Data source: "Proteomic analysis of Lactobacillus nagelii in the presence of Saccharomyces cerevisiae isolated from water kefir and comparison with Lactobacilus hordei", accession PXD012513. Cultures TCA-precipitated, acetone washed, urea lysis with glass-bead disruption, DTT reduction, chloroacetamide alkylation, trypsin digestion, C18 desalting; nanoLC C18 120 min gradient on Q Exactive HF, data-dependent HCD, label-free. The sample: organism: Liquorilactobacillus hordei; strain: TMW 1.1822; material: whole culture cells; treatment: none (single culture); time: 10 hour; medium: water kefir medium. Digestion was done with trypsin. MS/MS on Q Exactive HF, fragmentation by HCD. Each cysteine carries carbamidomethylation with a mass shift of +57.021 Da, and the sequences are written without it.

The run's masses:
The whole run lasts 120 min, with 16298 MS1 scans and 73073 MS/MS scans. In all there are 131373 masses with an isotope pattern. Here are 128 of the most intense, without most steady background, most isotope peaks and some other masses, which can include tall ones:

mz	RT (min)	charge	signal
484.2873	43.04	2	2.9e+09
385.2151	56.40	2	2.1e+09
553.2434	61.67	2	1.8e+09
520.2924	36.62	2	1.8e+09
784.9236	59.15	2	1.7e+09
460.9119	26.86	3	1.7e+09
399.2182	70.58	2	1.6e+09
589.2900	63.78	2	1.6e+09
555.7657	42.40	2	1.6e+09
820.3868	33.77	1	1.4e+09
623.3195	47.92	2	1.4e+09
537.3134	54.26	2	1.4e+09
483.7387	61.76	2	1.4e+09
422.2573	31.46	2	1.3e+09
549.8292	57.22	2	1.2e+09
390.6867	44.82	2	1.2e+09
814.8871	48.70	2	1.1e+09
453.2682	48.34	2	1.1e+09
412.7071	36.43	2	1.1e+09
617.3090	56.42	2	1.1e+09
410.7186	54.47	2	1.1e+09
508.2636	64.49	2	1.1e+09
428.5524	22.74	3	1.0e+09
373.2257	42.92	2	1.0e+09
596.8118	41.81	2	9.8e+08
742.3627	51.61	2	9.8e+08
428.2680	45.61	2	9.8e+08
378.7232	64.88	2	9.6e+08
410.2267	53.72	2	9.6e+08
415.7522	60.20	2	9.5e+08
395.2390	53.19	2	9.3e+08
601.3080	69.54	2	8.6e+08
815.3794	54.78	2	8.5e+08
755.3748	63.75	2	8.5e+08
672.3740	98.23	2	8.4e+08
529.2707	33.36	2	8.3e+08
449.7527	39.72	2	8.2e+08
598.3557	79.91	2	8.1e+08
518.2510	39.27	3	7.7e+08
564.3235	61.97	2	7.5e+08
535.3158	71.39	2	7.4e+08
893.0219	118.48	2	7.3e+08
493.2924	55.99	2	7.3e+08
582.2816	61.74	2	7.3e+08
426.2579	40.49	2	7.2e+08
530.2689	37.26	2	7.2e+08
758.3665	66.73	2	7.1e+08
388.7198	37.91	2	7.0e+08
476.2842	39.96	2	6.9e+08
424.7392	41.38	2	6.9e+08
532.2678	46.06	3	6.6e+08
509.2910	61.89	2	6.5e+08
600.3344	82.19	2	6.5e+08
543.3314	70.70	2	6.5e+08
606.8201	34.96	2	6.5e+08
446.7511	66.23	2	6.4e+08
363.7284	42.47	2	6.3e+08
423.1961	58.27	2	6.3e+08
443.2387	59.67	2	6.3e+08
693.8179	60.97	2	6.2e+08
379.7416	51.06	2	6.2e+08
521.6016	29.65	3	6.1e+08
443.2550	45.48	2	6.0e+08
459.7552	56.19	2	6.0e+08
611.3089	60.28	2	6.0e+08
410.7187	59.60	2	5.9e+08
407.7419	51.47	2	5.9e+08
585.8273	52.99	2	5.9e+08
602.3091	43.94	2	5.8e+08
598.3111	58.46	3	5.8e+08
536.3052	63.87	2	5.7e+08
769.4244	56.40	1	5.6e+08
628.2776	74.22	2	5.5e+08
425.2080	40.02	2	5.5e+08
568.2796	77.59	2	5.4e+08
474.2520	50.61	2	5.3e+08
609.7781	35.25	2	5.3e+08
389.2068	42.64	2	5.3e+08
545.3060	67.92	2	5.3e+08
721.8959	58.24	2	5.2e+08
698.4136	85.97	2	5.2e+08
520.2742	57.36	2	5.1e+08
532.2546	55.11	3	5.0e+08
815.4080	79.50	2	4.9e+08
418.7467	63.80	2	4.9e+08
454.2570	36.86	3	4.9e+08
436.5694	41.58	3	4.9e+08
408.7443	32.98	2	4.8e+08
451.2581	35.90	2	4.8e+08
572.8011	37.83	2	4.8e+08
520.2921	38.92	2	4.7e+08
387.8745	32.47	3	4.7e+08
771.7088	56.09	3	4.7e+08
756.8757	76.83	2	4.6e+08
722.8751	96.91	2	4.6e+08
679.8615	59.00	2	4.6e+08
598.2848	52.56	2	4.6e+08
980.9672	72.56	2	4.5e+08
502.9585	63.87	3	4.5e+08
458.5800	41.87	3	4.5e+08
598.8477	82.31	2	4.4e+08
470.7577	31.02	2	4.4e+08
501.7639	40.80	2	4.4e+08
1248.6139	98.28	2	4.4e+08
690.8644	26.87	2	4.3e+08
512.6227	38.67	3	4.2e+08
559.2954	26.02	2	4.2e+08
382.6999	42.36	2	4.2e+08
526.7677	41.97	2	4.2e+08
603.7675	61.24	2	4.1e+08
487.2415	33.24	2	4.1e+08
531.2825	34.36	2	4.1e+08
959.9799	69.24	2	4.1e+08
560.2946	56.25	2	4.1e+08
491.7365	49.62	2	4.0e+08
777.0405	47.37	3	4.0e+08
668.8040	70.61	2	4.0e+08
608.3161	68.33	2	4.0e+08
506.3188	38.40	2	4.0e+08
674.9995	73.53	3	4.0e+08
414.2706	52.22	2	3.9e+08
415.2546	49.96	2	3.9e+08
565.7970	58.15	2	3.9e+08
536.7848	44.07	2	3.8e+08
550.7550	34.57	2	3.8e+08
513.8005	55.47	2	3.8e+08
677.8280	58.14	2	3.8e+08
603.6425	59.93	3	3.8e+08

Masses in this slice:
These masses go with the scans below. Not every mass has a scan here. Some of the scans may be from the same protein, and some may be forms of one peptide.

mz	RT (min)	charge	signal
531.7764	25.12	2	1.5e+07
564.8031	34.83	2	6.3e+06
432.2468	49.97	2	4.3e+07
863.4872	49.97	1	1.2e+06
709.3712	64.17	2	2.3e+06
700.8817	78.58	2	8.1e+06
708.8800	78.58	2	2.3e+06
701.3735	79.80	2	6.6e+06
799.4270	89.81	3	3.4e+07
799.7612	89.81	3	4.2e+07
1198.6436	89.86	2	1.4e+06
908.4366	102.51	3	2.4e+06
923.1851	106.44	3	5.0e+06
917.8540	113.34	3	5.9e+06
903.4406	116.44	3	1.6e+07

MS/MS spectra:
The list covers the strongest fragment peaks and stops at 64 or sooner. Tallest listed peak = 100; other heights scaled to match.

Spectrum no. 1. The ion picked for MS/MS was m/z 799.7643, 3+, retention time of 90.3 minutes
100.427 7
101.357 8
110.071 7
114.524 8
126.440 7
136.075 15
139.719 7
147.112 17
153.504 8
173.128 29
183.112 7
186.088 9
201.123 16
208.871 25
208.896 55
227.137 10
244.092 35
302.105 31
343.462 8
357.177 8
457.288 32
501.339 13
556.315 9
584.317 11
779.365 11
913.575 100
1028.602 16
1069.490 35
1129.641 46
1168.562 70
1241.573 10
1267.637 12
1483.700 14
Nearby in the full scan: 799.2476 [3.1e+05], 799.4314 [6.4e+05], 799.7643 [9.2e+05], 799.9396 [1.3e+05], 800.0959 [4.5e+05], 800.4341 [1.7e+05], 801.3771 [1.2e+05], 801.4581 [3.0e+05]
Likeliest peptide: TVVFHPSDEGVVTDPTTLQIIK via the M+1 peak (confidence 90%)
Protein: DNA-directed RNA polymerase subunit beta (rpoB, A0A3Q8CXX9, Liquorilactobacillus hordei)
Ions assigned:
- 147.112: y1
- 501.339: y4
- 913.575: y8
- 457.288: y8²⁺
- 1028.602: y9
- 1129.641: y10
- 201.123: b2
- 584.317: b5
- 1069.490: b10
- 1168.562: b11
- 1267.637: b12
- 1483.700: b14
- 556.315: y10-H2O²⁺
- 183.112: b2-H2O
- 173.128: a2
- 110.071: immonium H

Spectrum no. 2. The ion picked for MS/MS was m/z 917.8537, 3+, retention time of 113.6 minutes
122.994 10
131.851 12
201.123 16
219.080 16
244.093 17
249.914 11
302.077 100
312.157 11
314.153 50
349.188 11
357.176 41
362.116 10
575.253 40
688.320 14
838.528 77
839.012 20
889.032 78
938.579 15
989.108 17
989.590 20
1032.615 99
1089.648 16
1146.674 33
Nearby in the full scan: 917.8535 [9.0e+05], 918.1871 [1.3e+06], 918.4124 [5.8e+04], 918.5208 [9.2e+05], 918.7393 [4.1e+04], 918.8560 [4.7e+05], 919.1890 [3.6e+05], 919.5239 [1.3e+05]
Likeliest peptide: MSIQDISTVTPQQLINIRPVVASIK (confidence 90%)
Protein: DNA-directed RNA polymerase subunit beta (rpoB, A0A3Q8CXX9, Liquorilactobacillus hordei)
Ions assigned:
- 838.528: y15²⁺
- 889.032: y16²⁺
- 938.579: y17²⁺
- 989.108: y18²⁺
- 1032.615: y19²⁺
- 1146.674: y21²⁺
- 219.080: b2
- 575.253: b5
- 688.320: b6
- 201.123: y4-NH3²⁺
- 314.153: b3-H2O
- 244.093: int. QD
- 357.176: int. IQD

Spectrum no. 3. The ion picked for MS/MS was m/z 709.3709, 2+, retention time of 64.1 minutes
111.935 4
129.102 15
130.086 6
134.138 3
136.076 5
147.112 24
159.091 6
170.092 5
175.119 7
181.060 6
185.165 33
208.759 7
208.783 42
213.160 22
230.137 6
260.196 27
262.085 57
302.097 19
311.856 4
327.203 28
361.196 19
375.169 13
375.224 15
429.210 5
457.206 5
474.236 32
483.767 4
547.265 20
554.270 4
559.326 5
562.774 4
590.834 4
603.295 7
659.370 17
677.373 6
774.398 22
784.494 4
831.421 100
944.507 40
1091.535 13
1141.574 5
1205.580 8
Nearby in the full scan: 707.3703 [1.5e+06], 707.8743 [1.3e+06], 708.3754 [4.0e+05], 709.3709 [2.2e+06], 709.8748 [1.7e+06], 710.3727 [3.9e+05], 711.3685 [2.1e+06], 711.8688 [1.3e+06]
Likeliest peptide: IVNM(+15.99)IGN(+0.98)GNIDLK (confidence 99%)
Protein: DNA-directed RNA polymerase subunit beta (rpoB, A0A3Q8CXX9, Liquorilactobacillus hordei)
Ions assigned:
- 147.112: y1
- 260.196: y2
- 375.224: y3
- 659.370: y6
- 774.398: y7
- 831.421: y8
- 944.507: y9
- 1091.535: y10
- 1205.580: y11
- 603.295: y11²⁺
- 213.160: b2
- 327.203: b3
- 474.236: b4
- 129.102: y1-H2O
- 130.086: y1-NH3
- 457.206: b4-NH3
- 185.165: a2
- 677.373: parent-CH4SO²⁺
- 262.085: int. NM(+15.99)
- 375.169: int. NM(+15.99)I

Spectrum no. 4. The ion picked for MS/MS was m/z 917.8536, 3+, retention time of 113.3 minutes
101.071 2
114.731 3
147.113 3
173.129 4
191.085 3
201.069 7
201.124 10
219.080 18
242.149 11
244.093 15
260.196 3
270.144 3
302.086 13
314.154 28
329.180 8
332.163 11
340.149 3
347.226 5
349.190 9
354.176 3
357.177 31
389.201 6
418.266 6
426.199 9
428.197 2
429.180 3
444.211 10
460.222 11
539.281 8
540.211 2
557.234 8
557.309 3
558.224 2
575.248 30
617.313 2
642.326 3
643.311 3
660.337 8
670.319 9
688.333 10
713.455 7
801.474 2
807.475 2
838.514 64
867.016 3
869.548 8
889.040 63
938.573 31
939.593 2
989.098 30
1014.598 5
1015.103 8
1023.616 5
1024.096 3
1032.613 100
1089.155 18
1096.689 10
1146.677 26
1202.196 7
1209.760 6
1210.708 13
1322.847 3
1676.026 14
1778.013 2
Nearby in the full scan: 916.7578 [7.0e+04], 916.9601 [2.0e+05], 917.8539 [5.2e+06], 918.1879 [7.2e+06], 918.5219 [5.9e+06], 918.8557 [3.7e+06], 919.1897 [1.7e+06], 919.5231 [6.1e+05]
The same precursor as scan 2 and at about the same time. Recurring here: that scan's b5, b6, y15²⁺, y16²⁺, y17²⁺, y18²⁺, y19²⁺ and y21²⁺.
Likeliest peptide: MSIQDISTVTPQQLINIRPVVASIK (confidence 99%)
Protein: DNA-directed RNA polymerase subunit beta (rpoB, A0A3Q8CXX9, Liquorilactobacillus hordei)
Ions assigned:
- 147.113: y1
- 260.196: y2
- 347.226: y3
- 418.266: y4
- 713.455: y7
- 869.548: y8
- 1096.689: y10
- 1209.760: y11
- 1322.847: y12
- 1676.026: y15
- 838.514: y15²⁺
- 889.040: y16²⁺
- 938.573: y17²⁺
- 989.098: y18²⁺
- 1032.613: y19²⁺
- 1089.155: y20²⁺
- 1146.677: y21²⁺
- 1210.708: y22²⁺
- 219.080: b2
- 332.163: b3
- 460.222: b4
- 575.248: b5
- 688.333: b6
- 201.124: y4-NH3²⁺
- 1023.616: y19-H2O²⁺
- 1024.096: y19-NH3²⁺
- 1202.196: y22-NH3²⁺
- 201.069: b2-H2O
- 314.154: b3-H2O
- 557.234: b5-H2O
- 558.224: b5-NH3
- 670.319: b6-H2O
- 191.085: a2
- 660.337: a6
- 242.149: int. IQ
- 244.093: int. QD
- 329.180: int. SIQ
- 354.176: int. PQQ
- 357.177: int. IQD
- 389.201: int. STVT
- 444.211: int. SIQD
- 101.071: immonium Q

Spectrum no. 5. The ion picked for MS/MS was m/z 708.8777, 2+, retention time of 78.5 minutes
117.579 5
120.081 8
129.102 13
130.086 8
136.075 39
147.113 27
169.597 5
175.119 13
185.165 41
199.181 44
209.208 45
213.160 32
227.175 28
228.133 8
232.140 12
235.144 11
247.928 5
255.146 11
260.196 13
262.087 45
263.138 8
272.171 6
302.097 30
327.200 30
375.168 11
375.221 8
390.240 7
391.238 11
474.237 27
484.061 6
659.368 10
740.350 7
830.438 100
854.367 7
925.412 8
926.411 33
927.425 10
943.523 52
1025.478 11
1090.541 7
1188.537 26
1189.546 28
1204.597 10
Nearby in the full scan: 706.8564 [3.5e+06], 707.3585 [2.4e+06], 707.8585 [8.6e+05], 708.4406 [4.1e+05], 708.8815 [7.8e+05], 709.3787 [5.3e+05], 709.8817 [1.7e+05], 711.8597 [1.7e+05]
Compared with scan 3, the neutral mass is about 0.99 Da lighter. Shared peaks include scan 3's b2, b3, b4, y1, y2, y3 and y6. Moved by the same mass: scan 3's y8 to 830.438, y9 to 943.523, y10 to 1090.541, y11 to 1204.597.
Likeliest peptide: IVNM(+15.99)IGNGNIDLK (confidence 99%)
Protein: DNA-directed RNA polymerase subunit beta (rpoB, A0A3Q8CXX9, Liquorilactobacillus hordei)
Ions assigned:
- 147.113: y1
- 260.196: y2
- 375.221: y3
- 659.368: y6
- 830.438: y8
- 943.523: y9
- 1090.541: y10
- 1204.597: y11
- 213.160: b2
- 327.200: b3
- 474.237: b4
- 129.102: y1-H2O
- 130.086: y1-NH3
- 185.165: a2
- 228.133: int. NI
- 262.087: int. NM(+15.99)
- 375.168: int. NM(+15.99)I

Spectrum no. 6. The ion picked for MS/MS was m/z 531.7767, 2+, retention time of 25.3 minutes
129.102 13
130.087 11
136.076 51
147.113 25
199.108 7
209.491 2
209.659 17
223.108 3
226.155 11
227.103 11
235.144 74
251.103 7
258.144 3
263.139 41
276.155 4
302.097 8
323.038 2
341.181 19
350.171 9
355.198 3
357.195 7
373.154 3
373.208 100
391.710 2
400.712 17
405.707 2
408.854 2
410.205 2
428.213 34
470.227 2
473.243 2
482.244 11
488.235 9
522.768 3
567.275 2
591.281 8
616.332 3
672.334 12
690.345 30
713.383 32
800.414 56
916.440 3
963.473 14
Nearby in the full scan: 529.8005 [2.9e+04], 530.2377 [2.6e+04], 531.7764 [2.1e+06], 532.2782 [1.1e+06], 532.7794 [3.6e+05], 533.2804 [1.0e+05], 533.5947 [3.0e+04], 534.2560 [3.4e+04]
Likeliest peptide: VYSPKDPEK (confidence 99%)
Protein: DNA-directed RNA polymerase subunit beta (rpoB, A0A3Q8CXX9, Liquorilactobacillus hordei)
Ions assigned:
- 147.113: y1
- 276.155: y2
- 373.208: y3
- 488.235: y4
- 616.332: y5
- 713.383: y6
- 357.195: y6²⁺
- 800.414: y7
- 400.712: y7²⁺
- 963.473: y8
- 482.244: y8²⁺
- 263.139: b2
- 350.171: b3
- 690.345: b6
- 916.440: b8
- 129.102: y1-H2O
- 130.087: y1-NH3
- 258.144: y2-H2O
- 355.198: y3-H2O
- 470.227: y4-H2O
- 391.710: y7-H2O²⁺
- 672.334: b6-H2O
- 235.144: a2
- 522.768: parent-H2O²⁺
- 199.108: int. PE-CO
- 223.108: int. YS-CO
- 226.155: int. PK
- 227.103: int. PE
- 251.103: int. YS
- 341.181: int. PKD
- 428.213: int. SPKD
- 567.275: int. PKDPE
- 136.076: immonium Y

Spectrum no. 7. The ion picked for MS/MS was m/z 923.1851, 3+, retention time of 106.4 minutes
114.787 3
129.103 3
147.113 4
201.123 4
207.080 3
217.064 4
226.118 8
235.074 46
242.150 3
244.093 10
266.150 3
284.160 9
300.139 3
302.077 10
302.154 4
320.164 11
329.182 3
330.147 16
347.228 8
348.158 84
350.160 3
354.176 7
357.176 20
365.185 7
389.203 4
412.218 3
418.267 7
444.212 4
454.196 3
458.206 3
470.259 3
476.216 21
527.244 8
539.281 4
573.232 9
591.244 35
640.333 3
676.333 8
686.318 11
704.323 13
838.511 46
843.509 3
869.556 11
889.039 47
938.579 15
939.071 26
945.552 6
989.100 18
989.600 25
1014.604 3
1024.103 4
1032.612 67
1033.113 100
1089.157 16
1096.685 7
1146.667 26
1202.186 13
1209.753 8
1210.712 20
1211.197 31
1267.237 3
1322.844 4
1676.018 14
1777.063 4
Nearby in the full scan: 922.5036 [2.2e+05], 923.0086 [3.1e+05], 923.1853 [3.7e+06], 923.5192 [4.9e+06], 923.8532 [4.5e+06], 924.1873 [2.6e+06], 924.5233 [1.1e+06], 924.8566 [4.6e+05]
Relative to scan 2, this peptide measures about 15.99 Da heavier. Recurring here: scan 2's y15²⁺, y16²⁺, y17²⁺, y18²⁺, y19²⁺ and y21²⁺. Moved by the same mass: scan 2's b2 to 235.074, b5 to 591.244, b6 to 704.323.
Likeliest peptide: M(+15.99)SIQDISTVTPQQLINIRPVVASIK (confidence 99%)
Protein: DNA-directed RNA polymerase subunit beta (rpoB, A0A3Q8CXX9, Liquorilactobacillus hordei)
Ions assigned:
- 147.113: y1
- 347.228: y3
- 418.267: y4
- 869.556: y8
- 1096.685: y10
- 1209.753: y11
- 1322.844: y12
- 1676.018: y15
- 838.511: y15²⁺
- 1777.063: y16
- 889.039: y16²⁺
- 938.579: y17²⁺
- 989.100: y18²⁺
- 1032.612: y19²⁺
- 1089.157: y20²⁺
- 1146.667: y21²⁺
- 1210.712: y22²⁺
- 1267.237: y23²⁺
- 235.074: b2
- 348.158: b3
- 476.216: b4
- 591.244: b5
- 704.323: b6
- 129.103: y1-H2O
- 201.123: y4-NH3²⁺
- 1024.103: y19-NH3²⁺
- 1202.186: y22-NH3²⁺
- 217.064: b2-H2O
- 284.160: b3-CH4SO
- 330.147: b3-H2O
- 412.218: b4-CH4SO
- 458.206: b4-H2O
- 527.244: b5-CH4SO
- 573.232: b5-H2O
- 640.333: b6-CH4SO
- 686.318: b6-H2O
- 207.080: a2
- 320.164: a3
- 676.333: a6
- 226.118: int. PQ
- 242.150: int. IQ
- 244.093: int. QD
- 329.182: int. SIQ
- 354.176: int. PQQ
- 357.176: int. IQD
- 389.203: int. STVT
- 444.212: int. SIQD
- 470.259: int. IQDI
- 989.600: y18²⁺ iso1
- 1033.113: y19²⁺ iso1

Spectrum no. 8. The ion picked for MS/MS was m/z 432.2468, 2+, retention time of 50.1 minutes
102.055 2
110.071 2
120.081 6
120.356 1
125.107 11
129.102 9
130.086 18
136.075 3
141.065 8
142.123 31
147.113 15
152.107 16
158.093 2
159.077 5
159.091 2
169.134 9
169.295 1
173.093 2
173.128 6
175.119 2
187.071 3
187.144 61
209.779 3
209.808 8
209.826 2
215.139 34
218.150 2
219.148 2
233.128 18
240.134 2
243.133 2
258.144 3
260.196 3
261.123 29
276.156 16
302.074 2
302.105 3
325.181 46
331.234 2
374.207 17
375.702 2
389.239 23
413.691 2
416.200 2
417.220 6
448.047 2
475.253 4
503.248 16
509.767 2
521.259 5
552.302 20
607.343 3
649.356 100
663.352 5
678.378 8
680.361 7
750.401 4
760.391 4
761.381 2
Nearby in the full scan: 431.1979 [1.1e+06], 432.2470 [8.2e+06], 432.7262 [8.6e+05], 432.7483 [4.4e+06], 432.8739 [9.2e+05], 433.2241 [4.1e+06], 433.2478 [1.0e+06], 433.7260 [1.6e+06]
Likeliest peptide: LTPYLEK (confidence 99%)
Protein: DNA-directed RNA polymerase subunit beta (rpoB, A0A3Q8CXX9, Liquorilactobacillus hordei)
Ions assigned:
- 147.113: y1
- 276.156: y2
- 389.239: y3
- 552.302: y4
- 649.356: y5
- 325.181: y5²⁺
- 750.401: y6
- 375.702: y6²⁺
- 215.139: b2
- 475.253: b4
- 129.102: y1-H2O
- 130.086: y1-NH3
- 258.144: y2-H2O
- 187.144: a2
- 233.128: int. PY-CO
- 243.133: int. LE
- 261.123: int. PY
- 374.207: int. PYL
- 503.248: int. PYLE
- 102.055: immonium E
- 136.075: immonium Y

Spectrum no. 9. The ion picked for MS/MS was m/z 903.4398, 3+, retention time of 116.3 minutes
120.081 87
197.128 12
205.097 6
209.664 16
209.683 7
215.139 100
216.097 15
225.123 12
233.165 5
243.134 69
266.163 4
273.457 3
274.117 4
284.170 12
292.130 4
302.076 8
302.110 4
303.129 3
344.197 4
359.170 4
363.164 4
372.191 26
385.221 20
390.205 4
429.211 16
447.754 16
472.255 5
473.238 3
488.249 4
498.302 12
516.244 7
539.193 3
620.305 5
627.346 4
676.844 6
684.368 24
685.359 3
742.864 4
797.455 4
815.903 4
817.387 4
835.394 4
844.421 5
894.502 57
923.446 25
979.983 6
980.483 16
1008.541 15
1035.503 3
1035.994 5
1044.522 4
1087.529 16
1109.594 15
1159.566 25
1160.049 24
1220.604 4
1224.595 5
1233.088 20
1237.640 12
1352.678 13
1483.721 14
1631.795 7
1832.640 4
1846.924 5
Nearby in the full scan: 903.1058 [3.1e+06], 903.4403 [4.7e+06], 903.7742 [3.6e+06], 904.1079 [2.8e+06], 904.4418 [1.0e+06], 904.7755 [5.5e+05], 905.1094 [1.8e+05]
Likeliest peptide: ELFGSSQLSQFMDQTNPLGELTHK via the M+1 peak (confidence 99%)
Protein: DNA-directed RNA polymerase subunit beta (rpoB, A0A3Q8CXX9, Liquorilactobacillus hordei)
Ions assigned:
- 284.170: y2
- 385.221: y3
- 498.302: y4
- 627.346: y5
- 684.368: y6
- 797.455: y7
- 894.502: y8
- 447.754: y8²⁺
- 1008.541: y9
- 1109.594: y10
- 1237.640: y11
- 1352.678: y12
- 676.844: y12²⁺
- 1483.721: y13
- 815.903: y14²⁺
- 923.446: y16²⁺
- 979.983: y17²⁺
- 1087.529: y19²⁺
- 1159.566: y21²⁺
- 1233.088: y22²⁺
- 243.134: b2
- 390.205: b3
- 1224.595: b11
- 266.163: y2-H2O
- 1035.503: y18-NH3²⁺
- 225.123: b2-H2O
- 372.191: b3-H2O
- 429.211: b4-H2O
- 516.244: b5-H2O
- 844.421: b8-H2O
- 215.139: a2
- 205.097: int. FG
- 216.097: int. SQ
- 274.117: int. FGS-H2O
- 292.130: int. FGS
- 303.129: int. SSQ
- 363.164: int. SQF
- 120.081: immonium F
- 980.483: y17²⁺ iso1

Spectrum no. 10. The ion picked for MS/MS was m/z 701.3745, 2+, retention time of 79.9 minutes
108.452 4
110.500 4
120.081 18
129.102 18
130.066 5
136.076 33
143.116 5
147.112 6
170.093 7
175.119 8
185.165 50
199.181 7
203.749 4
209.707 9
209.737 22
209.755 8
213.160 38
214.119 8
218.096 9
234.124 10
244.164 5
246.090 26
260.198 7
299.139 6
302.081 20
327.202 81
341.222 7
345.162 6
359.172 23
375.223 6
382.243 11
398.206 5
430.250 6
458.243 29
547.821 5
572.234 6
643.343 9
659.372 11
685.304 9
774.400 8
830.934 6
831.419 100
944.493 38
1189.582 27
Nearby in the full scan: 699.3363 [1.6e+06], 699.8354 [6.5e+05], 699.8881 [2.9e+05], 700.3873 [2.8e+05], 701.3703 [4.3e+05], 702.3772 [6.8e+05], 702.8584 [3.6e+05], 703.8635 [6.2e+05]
Relative to scan 3, the neutral mass is about 15.99 Da lighter. Recurring here: scan 3's b3, y1, y2, y3, y6, y7, y8 and y9. Shifted by that mass: scan 3's b4 to 458.243, y11 to 1189.582.
Likeliest peptide: IVNMIGN(+0.98)GNIDLK (confidence 98%)
Protein: DNA-directed RNA polymerase subunit beta (rpoB, A0A3Q8CXX9, Liquorilactobacillus hordei)
Ions assigned:
- 147.112: y1
- 260.198: y2
- 375.223: y3
- 659.372: y6
- 774.400: y7
- 831.419: y8
- 944.493: y9
- 1189.582: y11
- 213.160: b2
- 327.202: b3
- 458.243: b4
- 129.102: y1-H2O
- 185.165: a2
- 430.250: a4
- 214.119: int. VN
- 218.096: int. NM-CO
- 246.090: int. NM
- 359.172: int. NMI

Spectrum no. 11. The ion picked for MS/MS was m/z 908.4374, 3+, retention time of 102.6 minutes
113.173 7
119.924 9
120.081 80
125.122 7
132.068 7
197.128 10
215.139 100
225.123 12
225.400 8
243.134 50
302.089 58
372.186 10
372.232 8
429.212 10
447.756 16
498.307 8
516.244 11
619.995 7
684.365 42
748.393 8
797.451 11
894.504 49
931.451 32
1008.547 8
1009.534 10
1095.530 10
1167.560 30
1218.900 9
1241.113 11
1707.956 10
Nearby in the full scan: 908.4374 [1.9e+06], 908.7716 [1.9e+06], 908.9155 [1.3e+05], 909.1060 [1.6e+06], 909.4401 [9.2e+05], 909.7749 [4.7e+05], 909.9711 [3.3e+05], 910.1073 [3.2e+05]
Likeliest peptide: ELFGSSQLSQFM(+15.99)DQTNPLGELTHK (confidence 90%)
Protein: DNA-directed RNA polymerase subunit beta (rpoB, A0A3Q8CXX9, Liquorilactobacillus hordei)
Ions assigned:
- 498.307: y4
- 684.365: y6
- 797.451: y7
- 894.504: y8
- 447.756: y8²⁺
- 1008.547: y9
- 931.451: y16²⁺
- 1095.530: y19²⁺
- 1167.560: y21²⁺
- 243.134: b2
- 225.123: b2-H2O
- 372.186: b3-H2O
- 429.212: b4-H2O
- 516.244: b5-H2O
- 215.139: a2
- 120.081: immonium F

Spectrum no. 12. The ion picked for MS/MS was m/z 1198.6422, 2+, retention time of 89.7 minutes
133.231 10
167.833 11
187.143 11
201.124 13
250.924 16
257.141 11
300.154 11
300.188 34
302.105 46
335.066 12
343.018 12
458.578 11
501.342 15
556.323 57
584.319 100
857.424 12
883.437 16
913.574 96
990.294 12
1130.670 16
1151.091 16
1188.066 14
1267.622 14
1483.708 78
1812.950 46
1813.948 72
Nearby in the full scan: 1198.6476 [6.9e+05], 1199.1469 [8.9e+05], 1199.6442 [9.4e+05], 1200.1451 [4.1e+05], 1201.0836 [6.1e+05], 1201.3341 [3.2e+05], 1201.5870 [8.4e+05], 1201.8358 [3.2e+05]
Likeliest peptide: TVVFHPSDEGVVTDPTTLQIIK (confidence 90%)
Protein: DNA-directed RNA polymerase subunit beta (rpoB, A0A3Q8CXX9, Liquorilactobacillus hordei)
Ions assigned:
- 501.342: y4
- 913.574: y8
- 1812.950: y17
- 201.124: b2
- 300.188: b3
- 584.319: b5
- 883.437: b8
- 1267.622: b12
- 1483.708: b14
- 556.323: a5
- 300.154: int. PTT
- 1813.948: y17 iso1

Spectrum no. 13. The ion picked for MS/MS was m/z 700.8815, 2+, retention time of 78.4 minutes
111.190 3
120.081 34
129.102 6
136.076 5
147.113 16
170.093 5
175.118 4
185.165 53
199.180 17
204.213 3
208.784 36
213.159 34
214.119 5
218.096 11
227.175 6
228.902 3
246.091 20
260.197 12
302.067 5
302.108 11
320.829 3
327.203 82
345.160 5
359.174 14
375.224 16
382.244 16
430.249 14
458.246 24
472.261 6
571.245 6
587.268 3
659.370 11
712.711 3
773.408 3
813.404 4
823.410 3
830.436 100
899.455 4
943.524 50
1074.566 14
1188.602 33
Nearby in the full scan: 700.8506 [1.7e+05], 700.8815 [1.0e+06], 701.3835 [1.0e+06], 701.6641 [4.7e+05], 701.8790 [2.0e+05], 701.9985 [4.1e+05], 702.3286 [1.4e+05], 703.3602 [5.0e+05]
Compared with scan 10, this peptide measures about 0.99 Da lighter. Recurring here: scan 10's b2, b3, b4, y1, y2, y3 and y6. Shifted by that mass: scan 10's y7 to 773.408, y8 to 830.436, y9 to 943.524, y11 to 1188.602.
Likeliest peptide: IVNMIGNGNIDLK (confidence 99%)
Protein: DNA-directed RNA polymerase subunit beta (rpoB, A0A3Q8CXX9, Liquorilactobacillus hordei)
Ions assigned:
- 147.113: y1
- 260.197: y2
- 375.224: y3
- 659.370: y6
- 773.408: y7
- 830.436: y8
- 943.524: y9
- 472.261: y9²⁺
- 1074.566: y10
- 1188.602: y11
- 213.159: b2
- 327.203: b3
- 458.246: b4
- 129.102: y1-H2O
- 813.404: y8-NH3
- 185.165: a2
- 430.249: a4
- 214.119: int. VN
- 218.096: int. NM-CO
- 246.091: int. NM
- 345.160: int. VNM
- 359.174: int. NMI

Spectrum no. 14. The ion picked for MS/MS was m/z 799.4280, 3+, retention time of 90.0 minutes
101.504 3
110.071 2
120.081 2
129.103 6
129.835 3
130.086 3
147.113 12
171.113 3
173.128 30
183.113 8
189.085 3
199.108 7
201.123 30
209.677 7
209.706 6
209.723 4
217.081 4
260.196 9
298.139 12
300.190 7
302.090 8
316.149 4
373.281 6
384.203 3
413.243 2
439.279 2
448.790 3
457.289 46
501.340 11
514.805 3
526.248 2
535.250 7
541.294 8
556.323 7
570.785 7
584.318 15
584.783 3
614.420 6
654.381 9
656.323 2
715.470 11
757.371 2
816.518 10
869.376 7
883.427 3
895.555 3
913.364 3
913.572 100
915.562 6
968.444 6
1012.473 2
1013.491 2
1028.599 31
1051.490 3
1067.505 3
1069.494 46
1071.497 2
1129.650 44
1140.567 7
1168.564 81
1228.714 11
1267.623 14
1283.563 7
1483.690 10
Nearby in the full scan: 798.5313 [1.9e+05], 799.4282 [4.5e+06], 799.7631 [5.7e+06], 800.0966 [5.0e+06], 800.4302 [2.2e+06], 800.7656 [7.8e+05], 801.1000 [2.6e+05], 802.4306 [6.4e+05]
Same neutral mass as scan 12, at another charge and at about the same time. Shared peaks include scan 12's b2, b3, b5, b8, b12, b14, y4 and y8.
Likeliest peptide: TVVFHPSDEGVVTDPTTLQIIK (confidence 99%)
Protein: DNA-directed RNA polymerase subunit beta (rpoB, A0A3Q8CXX9, Liquorilactobacillus hordei)
Ions assigned:
- 147.113: y1
- 260.196: y2
- 373.281: y3
- 501.340: y4
- 614.420: y5
- 715.470: y6
- 816.518: y7
- 913.572: y8
- 457.289: y8²⁺
- 1028.599: y9
- 514.805: y9²⁺
- 1129.650: y10
- 1228.714: y11
- 201.123: b2
- 300.190: b3
- 584.318: b5
- 883.427: b8
- 1012.473: b9
- 1069.494: b10
- 535.250: b10²⁺
- 1168.564: b11
- 584.783: b11²⁺
- 1267.623: b12
- 1483.690: b14
- 129.103: y1-H2O
- 130.086: y1-NH3
- 895.555: y8-H2O
- 556.323: y10-H2O²⁺
- 183.113: b2-H2O
- 1051.490: b10-H2O
- 526.248: b10-H2O²⁺
- 173.128: a2
- 1140.567: a11
- 171.113: int. PT-CO
- 189.085: int. TD-CO
- 199.108: int. PT
- 217.081: int. TD
- 298.139: int. VTD-H2O
- 316.149: int. VTD
- 384.203: int. VFH
- 541.294: int. PTTLQ
- 654.381: int. PTTLQI
- 110.071: immonium H
- 120.081: immonium F

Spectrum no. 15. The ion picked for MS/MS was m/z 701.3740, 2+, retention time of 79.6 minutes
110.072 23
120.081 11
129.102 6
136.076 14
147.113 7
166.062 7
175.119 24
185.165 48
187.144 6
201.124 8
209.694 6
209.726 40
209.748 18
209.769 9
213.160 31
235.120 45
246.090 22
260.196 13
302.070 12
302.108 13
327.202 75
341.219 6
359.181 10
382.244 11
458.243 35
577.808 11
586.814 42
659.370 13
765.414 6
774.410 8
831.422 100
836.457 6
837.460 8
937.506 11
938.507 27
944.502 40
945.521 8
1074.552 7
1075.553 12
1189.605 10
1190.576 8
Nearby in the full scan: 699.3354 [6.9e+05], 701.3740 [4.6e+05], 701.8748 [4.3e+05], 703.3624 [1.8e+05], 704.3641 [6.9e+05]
Same precursor as scan 10 and at about the same time. Recurring here: scan 10's b4, y1, y2, y6, y7, y8, y9 and y11.
Likeliest peptide: IVNMIGN(+0.98)GNIDLK (confidence 98%)
Protein: DNA-directed RNA polymerase subunit beta (rpoB, A0A3Q8CXX9, Liquorilactobacillus hordei)
Ions assigned:
- 147.113: y1
- 260.196: y2
- 659.370: y6
- 774.410: y7
- 831.422: y8
- 944.502: y9
- 1075.553: y10
- 1189.605: y11
- 213.160: b2
- 327.202: b3
- 458.243: b4
- 129.102: y1-H2O
- 185.165: a2
- 246.090: int. NM

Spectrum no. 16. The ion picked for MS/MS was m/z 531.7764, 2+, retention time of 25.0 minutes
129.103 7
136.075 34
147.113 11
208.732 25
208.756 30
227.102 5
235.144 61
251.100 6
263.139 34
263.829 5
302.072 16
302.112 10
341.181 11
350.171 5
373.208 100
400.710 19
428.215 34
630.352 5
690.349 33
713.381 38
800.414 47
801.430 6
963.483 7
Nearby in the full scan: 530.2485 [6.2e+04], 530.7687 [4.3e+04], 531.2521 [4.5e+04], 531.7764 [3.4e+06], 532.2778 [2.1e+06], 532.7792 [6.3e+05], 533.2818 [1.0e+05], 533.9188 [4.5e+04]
Same precursor as scan 6 and at about the same time. The peaks in common include that scan's b3, b6, y1, y3, y6, y7, y7²⁺ and y8.
Likeliest peptide: VYSPKDPEK (confidence 99%)
Protein: DNA-directed RNA polymerase subunit beta (rpoB, A0A3Q8CXX9, Liquorilactobacillus hordei)
Ions assigned:
- 147.113: y1
- 373.208: y3
- 713.381: y6
- 800.414: y7
- 400.710: y7²⁺
- 963.483: y8
- 263.139: b2
- 350.171: b3
- 690.349: b6
- 129.103: y1-H2O
- 235.144: a2
- 227.102: int. PE
- 251.100: int. YS
- 341.181: int. PKD
- 428.215: int. SPKD
- 136.075: immonium Y

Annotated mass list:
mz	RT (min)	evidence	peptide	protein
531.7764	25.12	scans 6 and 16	VYSPKDPEK	rpoB
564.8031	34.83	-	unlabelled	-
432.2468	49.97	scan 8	LTPYLEK	rpoB
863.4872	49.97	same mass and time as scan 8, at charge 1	LTPYLEK	rpoB
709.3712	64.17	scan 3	IVNM(+15.99)IGN(+0.98)GNIDLK	rpoB
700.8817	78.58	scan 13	IVNMIGNGNIDLK	rpoB
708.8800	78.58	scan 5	IVNM(+15.99)IGNGNIDLK	rpoB
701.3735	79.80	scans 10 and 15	IVNMIGN(+0.98)GNIDLK	rpoB
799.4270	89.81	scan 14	TVVFHPSDEGVVTDPTTLQIIK	rpoB
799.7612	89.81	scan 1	TVVFHPSDEGVVTDPTTLQIIK via the M+1 peak	rpoB
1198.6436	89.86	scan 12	TVVFHPSDEGVVTDPTTLQIIK	rpoB
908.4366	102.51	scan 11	ELFGSSQLSQFM(+15.99)DQTNPLGELTHK	rpoB
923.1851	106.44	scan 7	M(+15.99)SIQDISTVTPQQLINIRPVVASIK	rpoB
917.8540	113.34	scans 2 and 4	MSIQDISTVTPQQLINIRPVVASIK	rpoB
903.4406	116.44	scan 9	ELFGSSQLSQFMDQTNPLGELTHK via the M+1 peak	rpoB

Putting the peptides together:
- Scans 1, 2, 3, 4, 5, 6, 7, 8, 9, 10, 11, 12, 13, 14, 15 and 16: 6 peptides of DNA-directed RNA polymerase subunit beta (rpoB, A0A3Q8CXX9, Liquorilactobacillus hordei). These scans cover residues 323-329, 334-377 and 440-488 of its 1195 residues.